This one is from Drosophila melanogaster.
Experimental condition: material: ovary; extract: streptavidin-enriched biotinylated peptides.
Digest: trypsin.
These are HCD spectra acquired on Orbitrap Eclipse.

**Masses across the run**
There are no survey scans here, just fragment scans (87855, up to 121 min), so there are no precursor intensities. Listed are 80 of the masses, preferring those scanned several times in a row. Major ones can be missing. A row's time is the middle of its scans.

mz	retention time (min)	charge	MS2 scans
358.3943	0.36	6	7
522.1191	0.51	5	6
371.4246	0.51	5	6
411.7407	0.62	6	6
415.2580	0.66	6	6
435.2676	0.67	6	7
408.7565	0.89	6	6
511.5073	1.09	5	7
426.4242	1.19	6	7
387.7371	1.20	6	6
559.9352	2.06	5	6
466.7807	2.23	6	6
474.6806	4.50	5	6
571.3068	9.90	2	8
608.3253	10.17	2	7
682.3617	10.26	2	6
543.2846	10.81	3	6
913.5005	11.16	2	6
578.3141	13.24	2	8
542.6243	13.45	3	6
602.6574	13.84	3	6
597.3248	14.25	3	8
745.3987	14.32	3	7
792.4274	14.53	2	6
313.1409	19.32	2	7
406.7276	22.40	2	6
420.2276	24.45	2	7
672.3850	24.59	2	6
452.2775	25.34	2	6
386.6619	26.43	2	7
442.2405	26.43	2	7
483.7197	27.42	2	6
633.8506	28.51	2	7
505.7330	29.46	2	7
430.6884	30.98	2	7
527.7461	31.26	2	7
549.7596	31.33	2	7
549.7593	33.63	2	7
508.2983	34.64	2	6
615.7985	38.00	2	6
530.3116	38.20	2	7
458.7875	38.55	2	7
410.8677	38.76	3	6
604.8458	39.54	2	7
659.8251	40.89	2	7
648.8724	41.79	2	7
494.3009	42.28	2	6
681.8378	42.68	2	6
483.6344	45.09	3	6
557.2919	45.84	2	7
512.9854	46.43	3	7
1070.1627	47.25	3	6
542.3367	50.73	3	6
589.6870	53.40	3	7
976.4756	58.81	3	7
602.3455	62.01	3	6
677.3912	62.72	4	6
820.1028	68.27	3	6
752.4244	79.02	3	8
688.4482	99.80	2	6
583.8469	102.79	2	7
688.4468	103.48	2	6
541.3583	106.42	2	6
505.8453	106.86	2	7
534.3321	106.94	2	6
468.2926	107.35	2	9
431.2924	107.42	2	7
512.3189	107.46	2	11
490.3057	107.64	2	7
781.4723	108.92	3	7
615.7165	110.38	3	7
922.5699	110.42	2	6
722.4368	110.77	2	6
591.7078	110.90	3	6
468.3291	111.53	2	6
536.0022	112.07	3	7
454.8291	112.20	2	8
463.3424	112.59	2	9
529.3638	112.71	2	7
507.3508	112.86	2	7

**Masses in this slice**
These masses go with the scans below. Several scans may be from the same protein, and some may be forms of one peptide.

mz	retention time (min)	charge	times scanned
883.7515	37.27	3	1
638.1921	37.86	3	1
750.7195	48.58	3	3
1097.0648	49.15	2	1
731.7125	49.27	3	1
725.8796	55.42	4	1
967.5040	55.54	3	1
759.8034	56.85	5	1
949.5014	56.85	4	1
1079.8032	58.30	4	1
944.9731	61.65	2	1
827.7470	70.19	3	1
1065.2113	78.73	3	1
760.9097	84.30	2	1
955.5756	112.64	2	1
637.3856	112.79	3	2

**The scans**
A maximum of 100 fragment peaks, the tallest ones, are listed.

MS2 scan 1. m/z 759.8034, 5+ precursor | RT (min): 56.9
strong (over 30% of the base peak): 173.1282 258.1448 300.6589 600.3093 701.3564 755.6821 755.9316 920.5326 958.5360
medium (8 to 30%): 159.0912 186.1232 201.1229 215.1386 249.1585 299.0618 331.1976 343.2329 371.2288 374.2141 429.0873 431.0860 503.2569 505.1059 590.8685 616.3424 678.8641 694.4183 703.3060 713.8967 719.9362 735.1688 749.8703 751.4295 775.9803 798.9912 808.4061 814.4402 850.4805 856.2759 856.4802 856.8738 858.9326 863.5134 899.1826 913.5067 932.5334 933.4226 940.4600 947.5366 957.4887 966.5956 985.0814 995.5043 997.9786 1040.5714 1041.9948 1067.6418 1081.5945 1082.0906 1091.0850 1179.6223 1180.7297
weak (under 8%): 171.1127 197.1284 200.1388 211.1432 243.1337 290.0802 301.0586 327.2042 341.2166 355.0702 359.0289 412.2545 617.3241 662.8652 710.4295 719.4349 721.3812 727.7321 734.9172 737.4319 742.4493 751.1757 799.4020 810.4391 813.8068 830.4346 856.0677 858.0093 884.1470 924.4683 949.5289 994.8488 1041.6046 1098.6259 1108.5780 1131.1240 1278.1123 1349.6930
Peaks accounted for:
ion	m/z
int. LG	171.1127
a(2)	173.1282
int. KG	186.1232
int. TL-H2O	197.1284
b(2)	201.1229
int. LP	211.1432
int. TL	215.1386
int. LE	243.1337
b(3)	258.1448
int. C[+57.0215]E	290.0802
y(5)^2	300.6589
int. PTK	327.2042
a(4)	343.2329
b(4)	371.2288
y(3)	374.2141
y(4)	503.2569
y(5)	600.3093
y(12)^2	678.8641
y(6)	701.3564
b(14)-H2O^2	710.4295
b(14)^2	719.4349
b(14)^2 13C	719.9362
y(13)-H2O^2	749.8703
b(15)^2	775.9803
y(14)-H2O^2	799.4020
y(14)^2	808.4061
y(7)	814.4402
y(15)^2	858.9326
y(8)	913.5067
y(16)^2	940.4600
b(18)-H2O^2	949.5289
b(18)^2	958.5360
y(17)^2	997.9786
y(9)	1041.6046
b(10)	1067.6418
y(10)-NH3	1081.5945
b(20)-NH3^2	1082.0906
y(10)	1098.6259
b(21)-H2O^2	1131.1240
Plausible peptides:
#1 SLGLPTKLEKGIVTLYSDYTVC[+57.0215]EEGKVLTPEQAR 0.98
From: Ribosome assembly factor mrt4 (RpLP0-like, Q7K1Q7)

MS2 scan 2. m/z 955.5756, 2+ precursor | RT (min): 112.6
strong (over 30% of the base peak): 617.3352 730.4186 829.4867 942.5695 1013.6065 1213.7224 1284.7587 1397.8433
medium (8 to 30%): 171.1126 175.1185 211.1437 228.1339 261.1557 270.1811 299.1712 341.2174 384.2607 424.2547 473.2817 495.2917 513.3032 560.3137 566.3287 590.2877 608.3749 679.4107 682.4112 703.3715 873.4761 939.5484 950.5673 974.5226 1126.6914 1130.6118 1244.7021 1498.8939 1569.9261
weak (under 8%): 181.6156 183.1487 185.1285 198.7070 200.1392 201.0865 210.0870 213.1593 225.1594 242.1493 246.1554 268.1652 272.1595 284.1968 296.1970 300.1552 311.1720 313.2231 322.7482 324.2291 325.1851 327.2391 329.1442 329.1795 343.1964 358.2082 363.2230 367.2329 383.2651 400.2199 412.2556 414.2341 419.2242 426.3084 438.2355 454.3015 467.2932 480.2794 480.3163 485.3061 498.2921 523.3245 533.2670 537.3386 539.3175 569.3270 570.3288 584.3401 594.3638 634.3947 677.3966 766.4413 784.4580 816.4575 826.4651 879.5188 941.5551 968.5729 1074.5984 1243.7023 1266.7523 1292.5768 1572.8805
Peaks accounted for:
ion	m/z
int. GI	171.1126
y(1)	175.1185
int. LA	185.1285
a(3)	200.1392
int. LV	213.1593
b(3)	228.1339
int. AVA	242.1493
y(2)	246.1554
int. VIG	270.1811
int. IAS	272.1595
int. GIL	284.1968
int. GAVA	299.1712
a(4)	313.2231
b(4)	341.2174
int. ASLA	343.1964
int. LVIG	383.2651
a(5)	384.2607
b(5)	412.2556
y(5)	473.2817
a(6)	485.3061
b(6)-H2O	495.2917
b(6)	513.3032
y(6)	560.3137
b(7)-H2O	608.3749
y(7)	617.3352
b(8)-H2O	679.4107
y(8)	730.4186
b(9)-H2O	766.4413
b(9)	784.4580
y(9)	829.4867
y(10)	942.5695
b(11)-H2O	950.5673
b(11)	968.5729
y(11)	1013.6065
y(12)	1126.6914
y(13)	1213.7224
y(14)-H2O	1266.7523
y(14)	1284.7587
y(15)	1397.8433
y(16)	1498.8939
y(17)	1569.9261
Plausible peptides:
#1 GGILATIASLALVIGSGAVAR 0.99
From: RH72958p (Dmel\CG2076, Q9VZ34)

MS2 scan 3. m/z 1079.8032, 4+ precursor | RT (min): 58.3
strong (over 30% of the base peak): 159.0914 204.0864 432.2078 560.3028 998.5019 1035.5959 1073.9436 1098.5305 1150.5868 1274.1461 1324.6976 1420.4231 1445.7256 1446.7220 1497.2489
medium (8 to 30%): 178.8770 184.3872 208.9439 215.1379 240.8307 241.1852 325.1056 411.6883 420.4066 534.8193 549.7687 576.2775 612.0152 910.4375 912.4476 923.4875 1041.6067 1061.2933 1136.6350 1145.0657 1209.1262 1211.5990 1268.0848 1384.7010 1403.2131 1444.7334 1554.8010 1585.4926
Peaks accounted for: none
Plausible peptides: no confident match

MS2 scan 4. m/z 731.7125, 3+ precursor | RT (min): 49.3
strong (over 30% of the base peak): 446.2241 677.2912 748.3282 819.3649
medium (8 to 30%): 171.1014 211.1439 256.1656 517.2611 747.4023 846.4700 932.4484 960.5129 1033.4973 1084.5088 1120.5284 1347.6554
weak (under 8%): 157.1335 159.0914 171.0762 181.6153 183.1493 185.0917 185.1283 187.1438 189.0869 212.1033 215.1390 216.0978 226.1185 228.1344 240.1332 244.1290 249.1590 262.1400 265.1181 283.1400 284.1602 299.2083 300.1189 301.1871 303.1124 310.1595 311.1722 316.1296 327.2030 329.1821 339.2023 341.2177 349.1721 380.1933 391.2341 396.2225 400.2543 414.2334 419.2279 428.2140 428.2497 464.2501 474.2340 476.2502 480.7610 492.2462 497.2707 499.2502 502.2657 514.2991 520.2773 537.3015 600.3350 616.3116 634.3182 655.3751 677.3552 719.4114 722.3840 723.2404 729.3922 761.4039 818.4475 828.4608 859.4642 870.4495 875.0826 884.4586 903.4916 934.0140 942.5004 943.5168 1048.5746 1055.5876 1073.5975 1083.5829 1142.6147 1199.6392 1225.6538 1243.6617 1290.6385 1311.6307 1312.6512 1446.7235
Peaks accounted for:
ion	m/z
int. AL-CO	157.1335
int. ST-H2O	171.0762
int. PS	185.0917
int. AL	185.1283
int. TI-CO	187.1438
int. ST	189.0869
int. TI	215.1390
int. TGG	216.0978
int. GGI	228.1344
y(2)-H2O	244.1290
b(3)	256.1656
y(2)	262.1400
int. YT	265.1181
int. PSD	300.1189
int. AAC[+57.0215]	303.1124
int. GGIV	327.2030
int. TGGI	329.1821
y(3)	349.1721
a(4)	391.2341
b(4)	419.2279
y(4)-H2O	428.2140
y(4)	446.2241
y(5)-H2O	499.2502
b(5)-H2O	502.2657
y(5)	517.2611
b(5)	520.2773
b(7)-H2O	616.3116
b(7)	634.3182
y(6)	677.2912
a(8)	719.4114
b(8)-H2O	729.3922
b(8)	747.4023
y(7)	748.3282
y(8)	819.3649
b(9)-H2O	828.4608
b(9)	846.4700
b(10)	903.4916
y(9)	932.4484
b(11)-H2O	942.5004
b(11)	960.5129
y(10)	1033.4973
b(12)-H2O	1055.5876
b(12)	1073.5975
y(11)	1120.5284
b(13)-H2O	1142.6147
b(14)-H2O	1243.6617
y(13)	1290.6385
y(14)	1347.6554
y(15)	1446.7235
Plausible peptides:
#1 AALYTGGIVGGLSTIAAC[+57.0215]APSDK 0.99
From: RH72958p (Dmel\CG2076, Q9VZ34)

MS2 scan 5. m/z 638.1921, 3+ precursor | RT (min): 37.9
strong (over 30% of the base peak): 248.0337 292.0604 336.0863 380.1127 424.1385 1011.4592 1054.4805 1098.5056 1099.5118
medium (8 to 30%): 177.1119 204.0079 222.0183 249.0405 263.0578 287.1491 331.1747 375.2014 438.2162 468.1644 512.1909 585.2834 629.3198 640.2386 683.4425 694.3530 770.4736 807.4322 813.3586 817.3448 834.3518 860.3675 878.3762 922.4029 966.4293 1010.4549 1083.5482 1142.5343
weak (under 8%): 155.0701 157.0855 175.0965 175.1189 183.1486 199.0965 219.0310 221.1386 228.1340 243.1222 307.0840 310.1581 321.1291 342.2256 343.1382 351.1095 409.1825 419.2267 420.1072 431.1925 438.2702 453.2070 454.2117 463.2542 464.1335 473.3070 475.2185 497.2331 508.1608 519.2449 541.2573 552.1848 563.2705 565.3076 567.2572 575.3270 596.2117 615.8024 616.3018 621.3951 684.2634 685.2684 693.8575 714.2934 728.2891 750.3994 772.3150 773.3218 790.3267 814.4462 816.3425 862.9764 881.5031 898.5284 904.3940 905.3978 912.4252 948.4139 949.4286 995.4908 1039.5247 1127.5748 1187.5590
Peaks accounted for: none
Plausible peptides: not identified

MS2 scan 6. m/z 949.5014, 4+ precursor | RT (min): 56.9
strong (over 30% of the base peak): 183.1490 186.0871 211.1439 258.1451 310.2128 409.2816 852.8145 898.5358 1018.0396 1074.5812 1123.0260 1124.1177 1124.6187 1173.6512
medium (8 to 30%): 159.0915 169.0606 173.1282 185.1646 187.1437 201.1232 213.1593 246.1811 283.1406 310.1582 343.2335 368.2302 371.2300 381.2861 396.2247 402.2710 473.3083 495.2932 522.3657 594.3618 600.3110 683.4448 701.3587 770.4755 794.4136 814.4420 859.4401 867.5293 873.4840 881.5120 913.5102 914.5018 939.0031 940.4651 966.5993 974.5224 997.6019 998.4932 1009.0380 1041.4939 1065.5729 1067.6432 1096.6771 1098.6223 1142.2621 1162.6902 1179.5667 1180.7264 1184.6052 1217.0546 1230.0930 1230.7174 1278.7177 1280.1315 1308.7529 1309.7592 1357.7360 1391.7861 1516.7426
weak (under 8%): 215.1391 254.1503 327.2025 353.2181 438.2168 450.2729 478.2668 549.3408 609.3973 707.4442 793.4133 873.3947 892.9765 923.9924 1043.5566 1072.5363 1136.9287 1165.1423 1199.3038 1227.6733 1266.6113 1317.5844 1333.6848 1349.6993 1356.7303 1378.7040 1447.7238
Same neutral mass as scan 1, at another charge and at about the same time. Recurring here: scan 1's b(4), b(10), y(5), y(6), y(7), y(8), y(10) and y(16)^2.
Peaks accounted for:
ion	m/z
a(2)	173.1282
b(2)	201.1232
b(3)	258.1451
int. PTK	327.2025
a(4)	343.2335
b(4)-H2O	353.2181
b(4)	371.2300
b(5)-H2O	450.2729
y(5)	600.3110
y(6)	701.3587
y(7)	814.4420
y(8)	913.5102
y(16)^2	940.4651
y(18)^2	1041.4939
b(10)	1067.6432
y(10)	1098.6223
y(19)^2	1123.0260
y(30)^3	1142.2621
y(20)^2	1179.5667
y(11)	1227.6733
y(21)^2	1230.0930
y(13)	1516.7426
Plausible peptides:
#1 SLGLPTKLEKGIVTLYSDYTVC[+57.0215]EEGKVLTPEQAR 0.99
From: Ribosome assembly factor mrt4 (RpLP0-like, Q7K1Q7)

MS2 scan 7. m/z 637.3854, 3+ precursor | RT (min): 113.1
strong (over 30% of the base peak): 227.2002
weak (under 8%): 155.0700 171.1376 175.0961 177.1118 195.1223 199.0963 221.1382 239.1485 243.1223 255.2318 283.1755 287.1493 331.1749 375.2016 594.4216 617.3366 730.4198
Peaks accounted for:
ion	m/z
y(7)	617.3366
y(8)	730.4198
Plausible peptides:
#1 GGILATIASLALVIGSGAVAR 0.60
From: RH72958p (Dmel\CG2076, Q9VZ34), if the peptide is right

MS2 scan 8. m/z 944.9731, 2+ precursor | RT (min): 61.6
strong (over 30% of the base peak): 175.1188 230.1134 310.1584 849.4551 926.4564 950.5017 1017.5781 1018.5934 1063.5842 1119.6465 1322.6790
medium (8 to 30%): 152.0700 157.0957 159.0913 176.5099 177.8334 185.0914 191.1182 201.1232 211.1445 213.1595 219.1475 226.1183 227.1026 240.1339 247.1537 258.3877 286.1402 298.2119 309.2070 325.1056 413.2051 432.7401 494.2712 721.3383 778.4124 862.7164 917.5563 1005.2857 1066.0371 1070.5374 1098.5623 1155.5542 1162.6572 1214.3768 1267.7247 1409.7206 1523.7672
Peaks accounted for:
ion	m/z
y(1)	175.1188
a(2)	191.1182
y(4)	494.2712
y(8)	778.4124
y(9)	849.4551
y(10)	950.5017
y(11)	1063.5842
y(12)	1162.6572
y(13)	1322.6790
y(14)	1409.7206
y(16)	1523.7672
Plausible peptides:
#1 AFFGGSC[+57.0215]VLTAAAAAATFR 0.99
From: RH72958p (Dmel\CG2076, Q9VZ34)

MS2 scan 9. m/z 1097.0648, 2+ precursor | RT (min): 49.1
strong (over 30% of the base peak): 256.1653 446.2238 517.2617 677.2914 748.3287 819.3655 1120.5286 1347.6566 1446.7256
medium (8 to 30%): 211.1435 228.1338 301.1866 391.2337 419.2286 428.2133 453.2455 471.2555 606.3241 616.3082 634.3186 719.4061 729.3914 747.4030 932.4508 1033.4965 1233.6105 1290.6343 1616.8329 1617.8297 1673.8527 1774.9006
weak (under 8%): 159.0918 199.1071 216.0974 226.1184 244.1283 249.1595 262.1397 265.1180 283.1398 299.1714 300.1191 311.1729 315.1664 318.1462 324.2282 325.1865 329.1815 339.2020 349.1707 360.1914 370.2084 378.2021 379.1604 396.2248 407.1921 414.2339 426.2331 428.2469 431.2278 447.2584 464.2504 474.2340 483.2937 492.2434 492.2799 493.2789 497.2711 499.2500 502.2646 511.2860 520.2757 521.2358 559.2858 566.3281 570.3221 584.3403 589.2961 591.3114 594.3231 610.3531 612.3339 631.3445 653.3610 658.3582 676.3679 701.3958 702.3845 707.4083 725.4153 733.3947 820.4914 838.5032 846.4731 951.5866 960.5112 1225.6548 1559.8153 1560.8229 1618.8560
Same neutral mass as scan 4, in a different charge state and at about the same time. Shared peaks include scan 4's y(7), y(8), y(9), y(10), y(11), y(13), y(14) and y(15).
Peaks accounted for:
ion	m/z
int. TGG	216.0974
int. GGI	228.1338
y(2)-H2O	244.1283
b(3)	256.1653
y(2)	262.1397
int. YT	265.1180
int. PSD	300.1191
int. GGLS	315.1664
int. TGGI	329.1815
y(3)	349.1707
int. LYT-H2O	360.1914
int. LYT	378.2021
int. YTGG	379.1604
a(4)	391.2337
b(4)	419.2286
y(4)-H2O	428.2133
y(4)	446.2238
a(5)	492.2799
y(5)-H2O	499.2500
b(5)-H2O	502.2646
y(5)	517.2617
b(5)	520.2757
b(6)-H2O	559.2858
a(7)	606.3241
b(7)-H2O	616.3082
b(7)	634.3186
y(6)	677.2914
a(8)	719.4061
b(8)-H2O	729.3914
b(8)	747.4030
y(7)	748.3287
y(8)	819.3655
b(9)	846.4731
y(9)	932.4508
b(11)	960.5112
y(10)	1033.4965
y(11)	1120.5286
y(12)	1233.6105
y(13)	1290.6343
y(14)	1347.6566
y(15)	1446.7256
y(16)	1559.8153
y(16) 13C	1560.8229
y(17)	1616.8329
y(17) 13C	1617.8297
y(18)	1673.8527
y(19)	1774.9006
Plausible peptides:
#1 AALYTGGIVGGLSTIAAC[+57.0215]APSDK 0.99
From: RH72958p (Dmel\CG2076, Q9VZ34)

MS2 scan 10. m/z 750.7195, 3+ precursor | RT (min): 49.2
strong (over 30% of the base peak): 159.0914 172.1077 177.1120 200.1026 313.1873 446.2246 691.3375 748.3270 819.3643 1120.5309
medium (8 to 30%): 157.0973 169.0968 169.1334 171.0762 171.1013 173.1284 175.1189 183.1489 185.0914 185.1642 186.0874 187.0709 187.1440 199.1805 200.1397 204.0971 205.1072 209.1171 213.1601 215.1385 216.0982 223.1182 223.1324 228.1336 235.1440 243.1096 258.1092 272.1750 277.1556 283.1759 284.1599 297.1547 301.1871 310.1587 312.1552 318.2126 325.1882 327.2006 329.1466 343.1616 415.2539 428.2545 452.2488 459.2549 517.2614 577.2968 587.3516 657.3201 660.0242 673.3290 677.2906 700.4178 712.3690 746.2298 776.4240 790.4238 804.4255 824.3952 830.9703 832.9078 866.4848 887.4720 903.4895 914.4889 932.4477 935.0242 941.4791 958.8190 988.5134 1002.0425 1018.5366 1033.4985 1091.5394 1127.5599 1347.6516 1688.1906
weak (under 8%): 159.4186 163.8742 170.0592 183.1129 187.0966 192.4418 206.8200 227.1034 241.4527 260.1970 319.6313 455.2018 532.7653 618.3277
Against scan 4, this peptide measures about 57.02 Da heavier. The peaks in common include that scan's y(5), y(6), y(7), y(8), y(9), y(10), y(11) and y(14). Moved by the same mass: scan 4's b(3) to 313.1873, b(5) to 577.2968, b(7) to 691.3375, b(8) to 804.4255, b(9) to 903.4895.
Peaks accounted for:
ion	m/z
a(2)	172.1077
b(2)	200.1026
int. TGG	216.0982
int. GGI	228.1336
b(3)	313.1873
int. GGIV	327.2006
int. LSTI	415.2539
y(4)	446.2246
y(5)	517.2614
b(5)	577.2968
b(7)-H2O	673.3290
y(6)	677.2906
b(7)	691.3375
y(7)	748.3270
a(8)	776.4240
b(8)	804.4255
y(8)	819.3643
b(9)	903.4895
y(9)	932.4477
y(10)	1033.4985
y(11)	1120.5309
y(14)	1347.6516
Plausible peptides:
#1 [+57.0215]-AALYTGGIVGGLSTIAAC[+57.0215]APSDK 0.75
From: RH72958p (Dmel\CG2076, Q9VZ34), if the peptide is right

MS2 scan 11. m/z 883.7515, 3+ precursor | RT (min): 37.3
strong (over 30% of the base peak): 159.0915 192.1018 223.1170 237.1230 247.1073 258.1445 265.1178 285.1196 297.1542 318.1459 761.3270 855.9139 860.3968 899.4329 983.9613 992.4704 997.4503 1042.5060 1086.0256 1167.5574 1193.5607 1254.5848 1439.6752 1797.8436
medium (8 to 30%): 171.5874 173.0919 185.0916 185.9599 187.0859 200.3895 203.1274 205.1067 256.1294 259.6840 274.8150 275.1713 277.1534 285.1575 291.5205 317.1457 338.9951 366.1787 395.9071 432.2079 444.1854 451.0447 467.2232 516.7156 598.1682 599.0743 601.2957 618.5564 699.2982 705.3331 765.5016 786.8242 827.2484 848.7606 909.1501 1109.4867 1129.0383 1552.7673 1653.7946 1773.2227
Peaks accounted for:
ion	m/z
Imm-W	159.0915
int. TA	173.0919
a(2)	237.1230
b(2)-H2O	247.1073
y(2)-NH3	258.1445
b(2)	265.1178
y(2)	275.1713
int. TAGS	317.1457
b(3)-H2O	318.1459
y(4)	601.2957
y(5)	761.3270
y(15)^2	855.9139
y(6)	860.3968
y(16)^2	899.4329
y(17)-NH3^2	983.9613
y(17)^2	992.4704
y(7)	997.4503
y(20)^2	1129.0383
y(9)	1167.5574
y(10)	1254.5848
y(12)	1439.6752
y(13)	1552.7673
y(14)	1653.7946
y(16)	1797.8436
Plausible peptides:
#1 YTAGSSVWSGTLGQSGLHVC[+57.0215]YYQK 0.99
From: Mitochondrial import receptor subunit TOM40 homolog 1 (Tom40, Q9U4L6)

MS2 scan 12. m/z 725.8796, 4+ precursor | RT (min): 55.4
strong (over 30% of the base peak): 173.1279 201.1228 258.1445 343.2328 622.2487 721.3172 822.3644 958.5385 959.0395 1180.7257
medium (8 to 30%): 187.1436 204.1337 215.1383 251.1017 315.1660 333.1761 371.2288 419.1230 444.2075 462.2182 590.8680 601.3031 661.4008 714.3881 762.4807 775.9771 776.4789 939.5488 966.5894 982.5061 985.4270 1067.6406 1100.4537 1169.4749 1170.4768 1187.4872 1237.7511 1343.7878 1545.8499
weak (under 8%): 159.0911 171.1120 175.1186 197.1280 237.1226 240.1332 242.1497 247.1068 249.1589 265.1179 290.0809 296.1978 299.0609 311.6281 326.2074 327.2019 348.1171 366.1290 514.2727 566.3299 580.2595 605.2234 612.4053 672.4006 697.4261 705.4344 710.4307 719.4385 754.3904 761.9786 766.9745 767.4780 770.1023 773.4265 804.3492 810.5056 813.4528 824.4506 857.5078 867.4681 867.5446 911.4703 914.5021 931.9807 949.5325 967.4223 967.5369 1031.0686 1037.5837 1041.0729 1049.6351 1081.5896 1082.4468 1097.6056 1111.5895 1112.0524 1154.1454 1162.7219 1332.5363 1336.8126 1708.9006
Against scan 6, this peptide measures about 894.49 Da lighter. The peaks in common include that scan's b(2), b(3), b(4) and b(10). Shifted by that mass: that scan's y(10) to 204.1337 (y(2) here), y(13) to 622.2487 (y(5) here).
Peaks accounted for:
ion	m/z
int. LG	171.1120
a(2)	173.1279
int. TL-CO	187.1436
int. TL-H2O	197.1280
b(2)	201.1228
y(2)	204.1337
int. TL	215.1383
int. YT-CO	237.1226
b(3)-H2O	240.1332
int. YT-H2O	247.1068
int. YS	251.1017
b(3)	258.1445
int. YT	265.1179
int. C[+57.0215]E	290.0809
y(5)^2	311.6281
y(3)-H2O	315.1660
int. PTK	327.2019
y(3)	333.1761
a(4)	343.2328
int. YSD-H2O	348.1171
int. YSD	366.1290
b(4)	371.2288
int. C[+57.0215]EE	419.1230
y(4)-H2O	444.2075
y(4)	462.2182
y(5)-NH3	605.2234
y(5)	622.2487
b(7)	697.4261
b(14)-H2O^2	710.4307
b(14)^2	719.4385
y(6)	721.3172
b(15)-H2O^2	766.9745
b(15)-H2O^2 13C	767.4780
b(15)^2	775.9771
b(15)^2 13C	776.4789
y(7)-H2O	804.3492
b(8)	810.5056
y(7)	822.3644
b(16)^2	857.5078
b(9)	939.5488
b(18)-H2O^2	949.5325
b(18)^2	958.5385
b(18)^2 13C	959.0395
y(8)-H2O	967.4223
y(8)	985.4270
b(19)-H2O^2	1031.0686
b(10)-H2O	1049.6351
b(10)	1067.6406
b(20)-H2O^2	1081.5896
y(9)-H2O	1082.4468
y(9)	1100.4537
y(10)-H2O	1169.4749
y(10)-H2O 13C	1170.4768
y(10)	1187.4872
b(12)	1237.7511
y(11)-H2O	1332.5363
b(13)	1336.8126
Plausible peptides:
#1 SLGLPTKLEKGIVTLYSDYTVC[+57.0215]EEGK 0.70
#2 SLGLPTKLEKIGVTLYSDYTVC[+57.0215]EEGK 0.25
Two adjacent residues could be the other way round.
From: Ribosome assembly factor mrt4 (RpLP0-like, Q7K1Q7), if the peptide is right

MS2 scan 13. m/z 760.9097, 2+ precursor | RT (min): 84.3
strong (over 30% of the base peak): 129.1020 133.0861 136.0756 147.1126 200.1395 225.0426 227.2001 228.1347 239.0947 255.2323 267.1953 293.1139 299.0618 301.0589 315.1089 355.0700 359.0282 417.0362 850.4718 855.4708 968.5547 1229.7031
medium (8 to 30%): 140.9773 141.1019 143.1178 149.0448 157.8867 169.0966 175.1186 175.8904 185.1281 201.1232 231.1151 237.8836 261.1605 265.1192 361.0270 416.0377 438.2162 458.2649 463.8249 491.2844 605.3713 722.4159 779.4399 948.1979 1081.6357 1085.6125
Peaks accounted for:
ion	m/z
Imm-Y	136.0756
y(1)	175.1186
a(2)	265.1192
b(2)	293.1139
y(5)	605.3713
y(7)	855.4708
y(8)	968.5547
y(9)	1081.6357
Plausible peptides:
#1 YEFLLSYIGFLR 0.90
From: Nucleoporin Nup188 (Nup188, A0A0B4K859)

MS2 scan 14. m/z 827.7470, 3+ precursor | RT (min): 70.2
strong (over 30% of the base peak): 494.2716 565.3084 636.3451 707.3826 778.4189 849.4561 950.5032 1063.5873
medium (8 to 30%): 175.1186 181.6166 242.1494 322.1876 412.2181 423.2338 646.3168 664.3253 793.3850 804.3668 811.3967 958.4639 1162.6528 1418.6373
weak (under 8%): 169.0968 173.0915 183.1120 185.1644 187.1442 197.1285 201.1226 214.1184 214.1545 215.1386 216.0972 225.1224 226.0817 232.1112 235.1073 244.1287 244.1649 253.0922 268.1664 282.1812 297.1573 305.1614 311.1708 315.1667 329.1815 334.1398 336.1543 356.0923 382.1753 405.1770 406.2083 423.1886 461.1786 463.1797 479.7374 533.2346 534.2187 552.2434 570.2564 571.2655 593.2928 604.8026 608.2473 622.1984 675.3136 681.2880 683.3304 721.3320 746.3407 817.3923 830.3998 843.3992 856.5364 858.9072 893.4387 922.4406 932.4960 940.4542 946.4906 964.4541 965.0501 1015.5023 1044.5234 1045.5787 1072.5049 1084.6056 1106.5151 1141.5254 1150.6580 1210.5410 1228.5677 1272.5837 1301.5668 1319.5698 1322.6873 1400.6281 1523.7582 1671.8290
Against scan 8, the neutral mass is about 592.29 Da heavier. The peaks in common include scan 8's y(4), y(8), y(9), y(10), y(11), y(12), y(13) and y(16).
Peaks accounted for:
ion	m/z
int. TA	173.0915
y(1)	175.1186
int. LT-CO	187.1442
int. LT-H2O	197.1285
int. AAA	214.1184
a(2)	214.1545
int. LT	215.1386
int. QS	216.0972
b(2)-NH3	225.1224
int. YA	235.1073
b(2)	242.1494
int. TAA	244.1287
y(2)-NH3	305.1614
b(3)-H2O	311.1708
int. TAAA	315.1667
y(2)	322.1876
b(3)	329.1815
int. TYA	336.1543
int. YAF	382.1753
y(3)-NH3	406.2083
b(4)-H2O	412.2181
int. STYA	423.1886
y(3)	423.2338
y(4)	494.2716
y(5)	565.3084
b(5)	593.2928
y(6)	636.3451
b(6)-H2O	646.3168
b(6)	664.3253
y(7)	707.3826
y(8)	778.4189
b(7)-H2O	793.3850
b(7)	811.3967
y(9)	849.4561
y(10)-H2O	932.4960
b(8)-H2O	940.4542
y(10)	950.5032
b(8)	958.4639
y(11)-H2O	1045.5787
y(11)	1063.5873
b(10)	1072.5049
b(11)-H2O	1141.5254
y(12)	1162.6528
b(12)-H2O	1301.5668
b(12)	1319.5698
y(13)	1322.6873
b(13)-H2O	1400.6281
b(13)	1418.6373
y(16)	1523.7582
Plausible peptides:
#1 IQSTYAFFGGSC[+57.0215]VLTAAAAAATFR 0.99
From: RH72958p (Dmel\CG2076, Q9VZ34)

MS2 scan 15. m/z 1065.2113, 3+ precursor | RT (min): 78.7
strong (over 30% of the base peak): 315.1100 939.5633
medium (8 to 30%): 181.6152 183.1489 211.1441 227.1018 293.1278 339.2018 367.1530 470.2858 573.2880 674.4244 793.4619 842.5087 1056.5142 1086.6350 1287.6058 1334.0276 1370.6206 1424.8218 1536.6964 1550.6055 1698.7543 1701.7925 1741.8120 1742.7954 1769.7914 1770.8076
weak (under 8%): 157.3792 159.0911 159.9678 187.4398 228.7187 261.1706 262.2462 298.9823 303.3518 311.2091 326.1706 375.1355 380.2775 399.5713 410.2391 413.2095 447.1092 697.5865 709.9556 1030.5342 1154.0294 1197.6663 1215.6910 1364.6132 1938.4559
Peaks accounted for:
ion	m/z
b(2)-H2O	293.1278
int. PIQ	339.2018
int. APIQ	410.2391
y(9)^2	470.2858
y(6)	674.4244
y(8)	842.5087
y(9)	939.5633
b(8)	1056.5142
y(10)	1086.6350
y(11)-NH3	1197.6663
b(11)-H2O	1370.6206
y(13)	1424.8218
b(13)	1698.7543
b(14)	1769.7914
b(14) 13C	1770.8076
Plausible peptides:
#1 YFRPYETVC[+57.0215]ATFYAPIQFPPAPVLAFK 0.90
From: Pre-rRNA-processing protein TSR1 homolog (Tsr1, Q9VP47)

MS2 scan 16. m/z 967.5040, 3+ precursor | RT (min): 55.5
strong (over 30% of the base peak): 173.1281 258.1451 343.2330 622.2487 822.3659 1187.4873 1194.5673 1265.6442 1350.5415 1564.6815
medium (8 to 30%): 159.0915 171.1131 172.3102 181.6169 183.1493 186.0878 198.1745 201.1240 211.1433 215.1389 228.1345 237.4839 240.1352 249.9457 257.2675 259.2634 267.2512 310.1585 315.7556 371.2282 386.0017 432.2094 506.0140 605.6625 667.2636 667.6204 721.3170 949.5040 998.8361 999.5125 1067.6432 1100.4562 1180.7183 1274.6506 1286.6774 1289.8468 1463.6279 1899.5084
Compared with scan 6, the neutral mass is about 894.49 Da lighter. Recurring here: scan 6's b(2), b(3), b(4) and b(10). Moved by the same mass: scan 6's y(13) to 622.2487 (y(5) here).
Peaks accounted for:
ion	m/z
int. LG	171.1131
a(2)	173.1281
int. LP-CO	183.1493
b(2)	201.1240
int. LP	211.1433
int. TL	215.1389
b(3)-H2O	240.1352
b(3)	258.1451
a(4)	343.2330
b(4)	371.2282
y(5)	622.2487
y(11)-NH3^2	667.2636
y(6)	721.3170
y(7)	822.3659
b(10)	1067.6432
y(9)	1100.4562
y(10)	1187.4873
y(22)^2	1265.6442
y(11)	1350.5415
y(12)	1463.6279
y(13)	1564.6815
Plausible peptides:
#1 SLGLPTKLEKGIVTLYSDYTVC[+57.0215]EEGK 0.90
From: Ribosome assembly factor mrt4 (RpLP0-like, Q7K1Q7)

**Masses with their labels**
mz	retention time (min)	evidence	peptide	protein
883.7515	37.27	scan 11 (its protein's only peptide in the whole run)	YTAGSSVWSGTLGQSGLHVC[+57.0215]YYQK	Tom40 (rests on one peptide)
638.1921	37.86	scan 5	no label	-
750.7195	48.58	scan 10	[+57.0215]-AALYTGGIVGGLSTIAAC[+57.0215]APSDK (uncertain)	RH72958p (Q9VZ34), if the peptide is right
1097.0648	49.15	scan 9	AALYTGGIVGGLSTIAAC[+57.0215]APSDK	RH72958p (Q9VZ34)
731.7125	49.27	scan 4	AALYTGGIVGGLSTIAAC[+57.0215]APSDK	RH72958p (Q9VZ34)
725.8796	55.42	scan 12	SLGLPTKLEKGIVTLYSDYTVC[+57.0215]EEGK (uncertain)	RpLP0-like, if the peptide is right
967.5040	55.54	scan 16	SLGLPTKLEKGIVTLYSDYTVC[+57.0215]EEGK	RpLP0-like
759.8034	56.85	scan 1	SLGLPTKLEKGIVTLYSDYTVC[+57.0215]EEGKVLTPEQAR	RpLP0-like
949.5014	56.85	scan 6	SLGLPTKLEKGIVTLYSDYTVC[+57.0215]EEGKVLTPEQAR	RpLP0-like
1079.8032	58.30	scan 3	no label	-
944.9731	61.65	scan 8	AFFGGSC[+57.0215]VLTAAAAAATFR	RH72958p (Q9VZ34)
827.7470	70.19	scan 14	IQSTYAFFGGSC[+57.0215]VLTAAAAAATFR	RH72958p (Q9VZ34)
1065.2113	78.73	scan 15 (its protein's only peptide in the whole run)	YFRPYETVC[+57.0215]ATFYAPIQFPPAPVLAFK	Tsr1 (rests on one peptide)
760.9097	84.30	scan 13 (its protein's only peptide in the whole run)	YEFLLSYIGFLR	Nup188 (rests on one peptide)
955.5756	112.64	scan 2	GGILATIASLALVIGSGAVAR	RH72958p (Q9VZ34)
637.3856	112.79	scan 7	GGILATIASLALVIGSGAVAR (uncertain)	RH72958p (Q9VZ34), if the peptide is right

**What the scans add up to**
- Scans 1, 6 and 16: 2 peptides of Ribosome assembly factor mrt4 (RpLP0-like, Q7K1Q7). These scans cover residues 156-189 of its 256 residues. Scan 12 may belong here too.
- Scans 2, 4, 8, 9 and 14: 4 peptides of RH72958p (Dmel\CG2076, Q9VZ34). These scans cover residues 121-144, 155-175 and 215-237 of its 341 residues. Scans 7 and 10 may belong here too.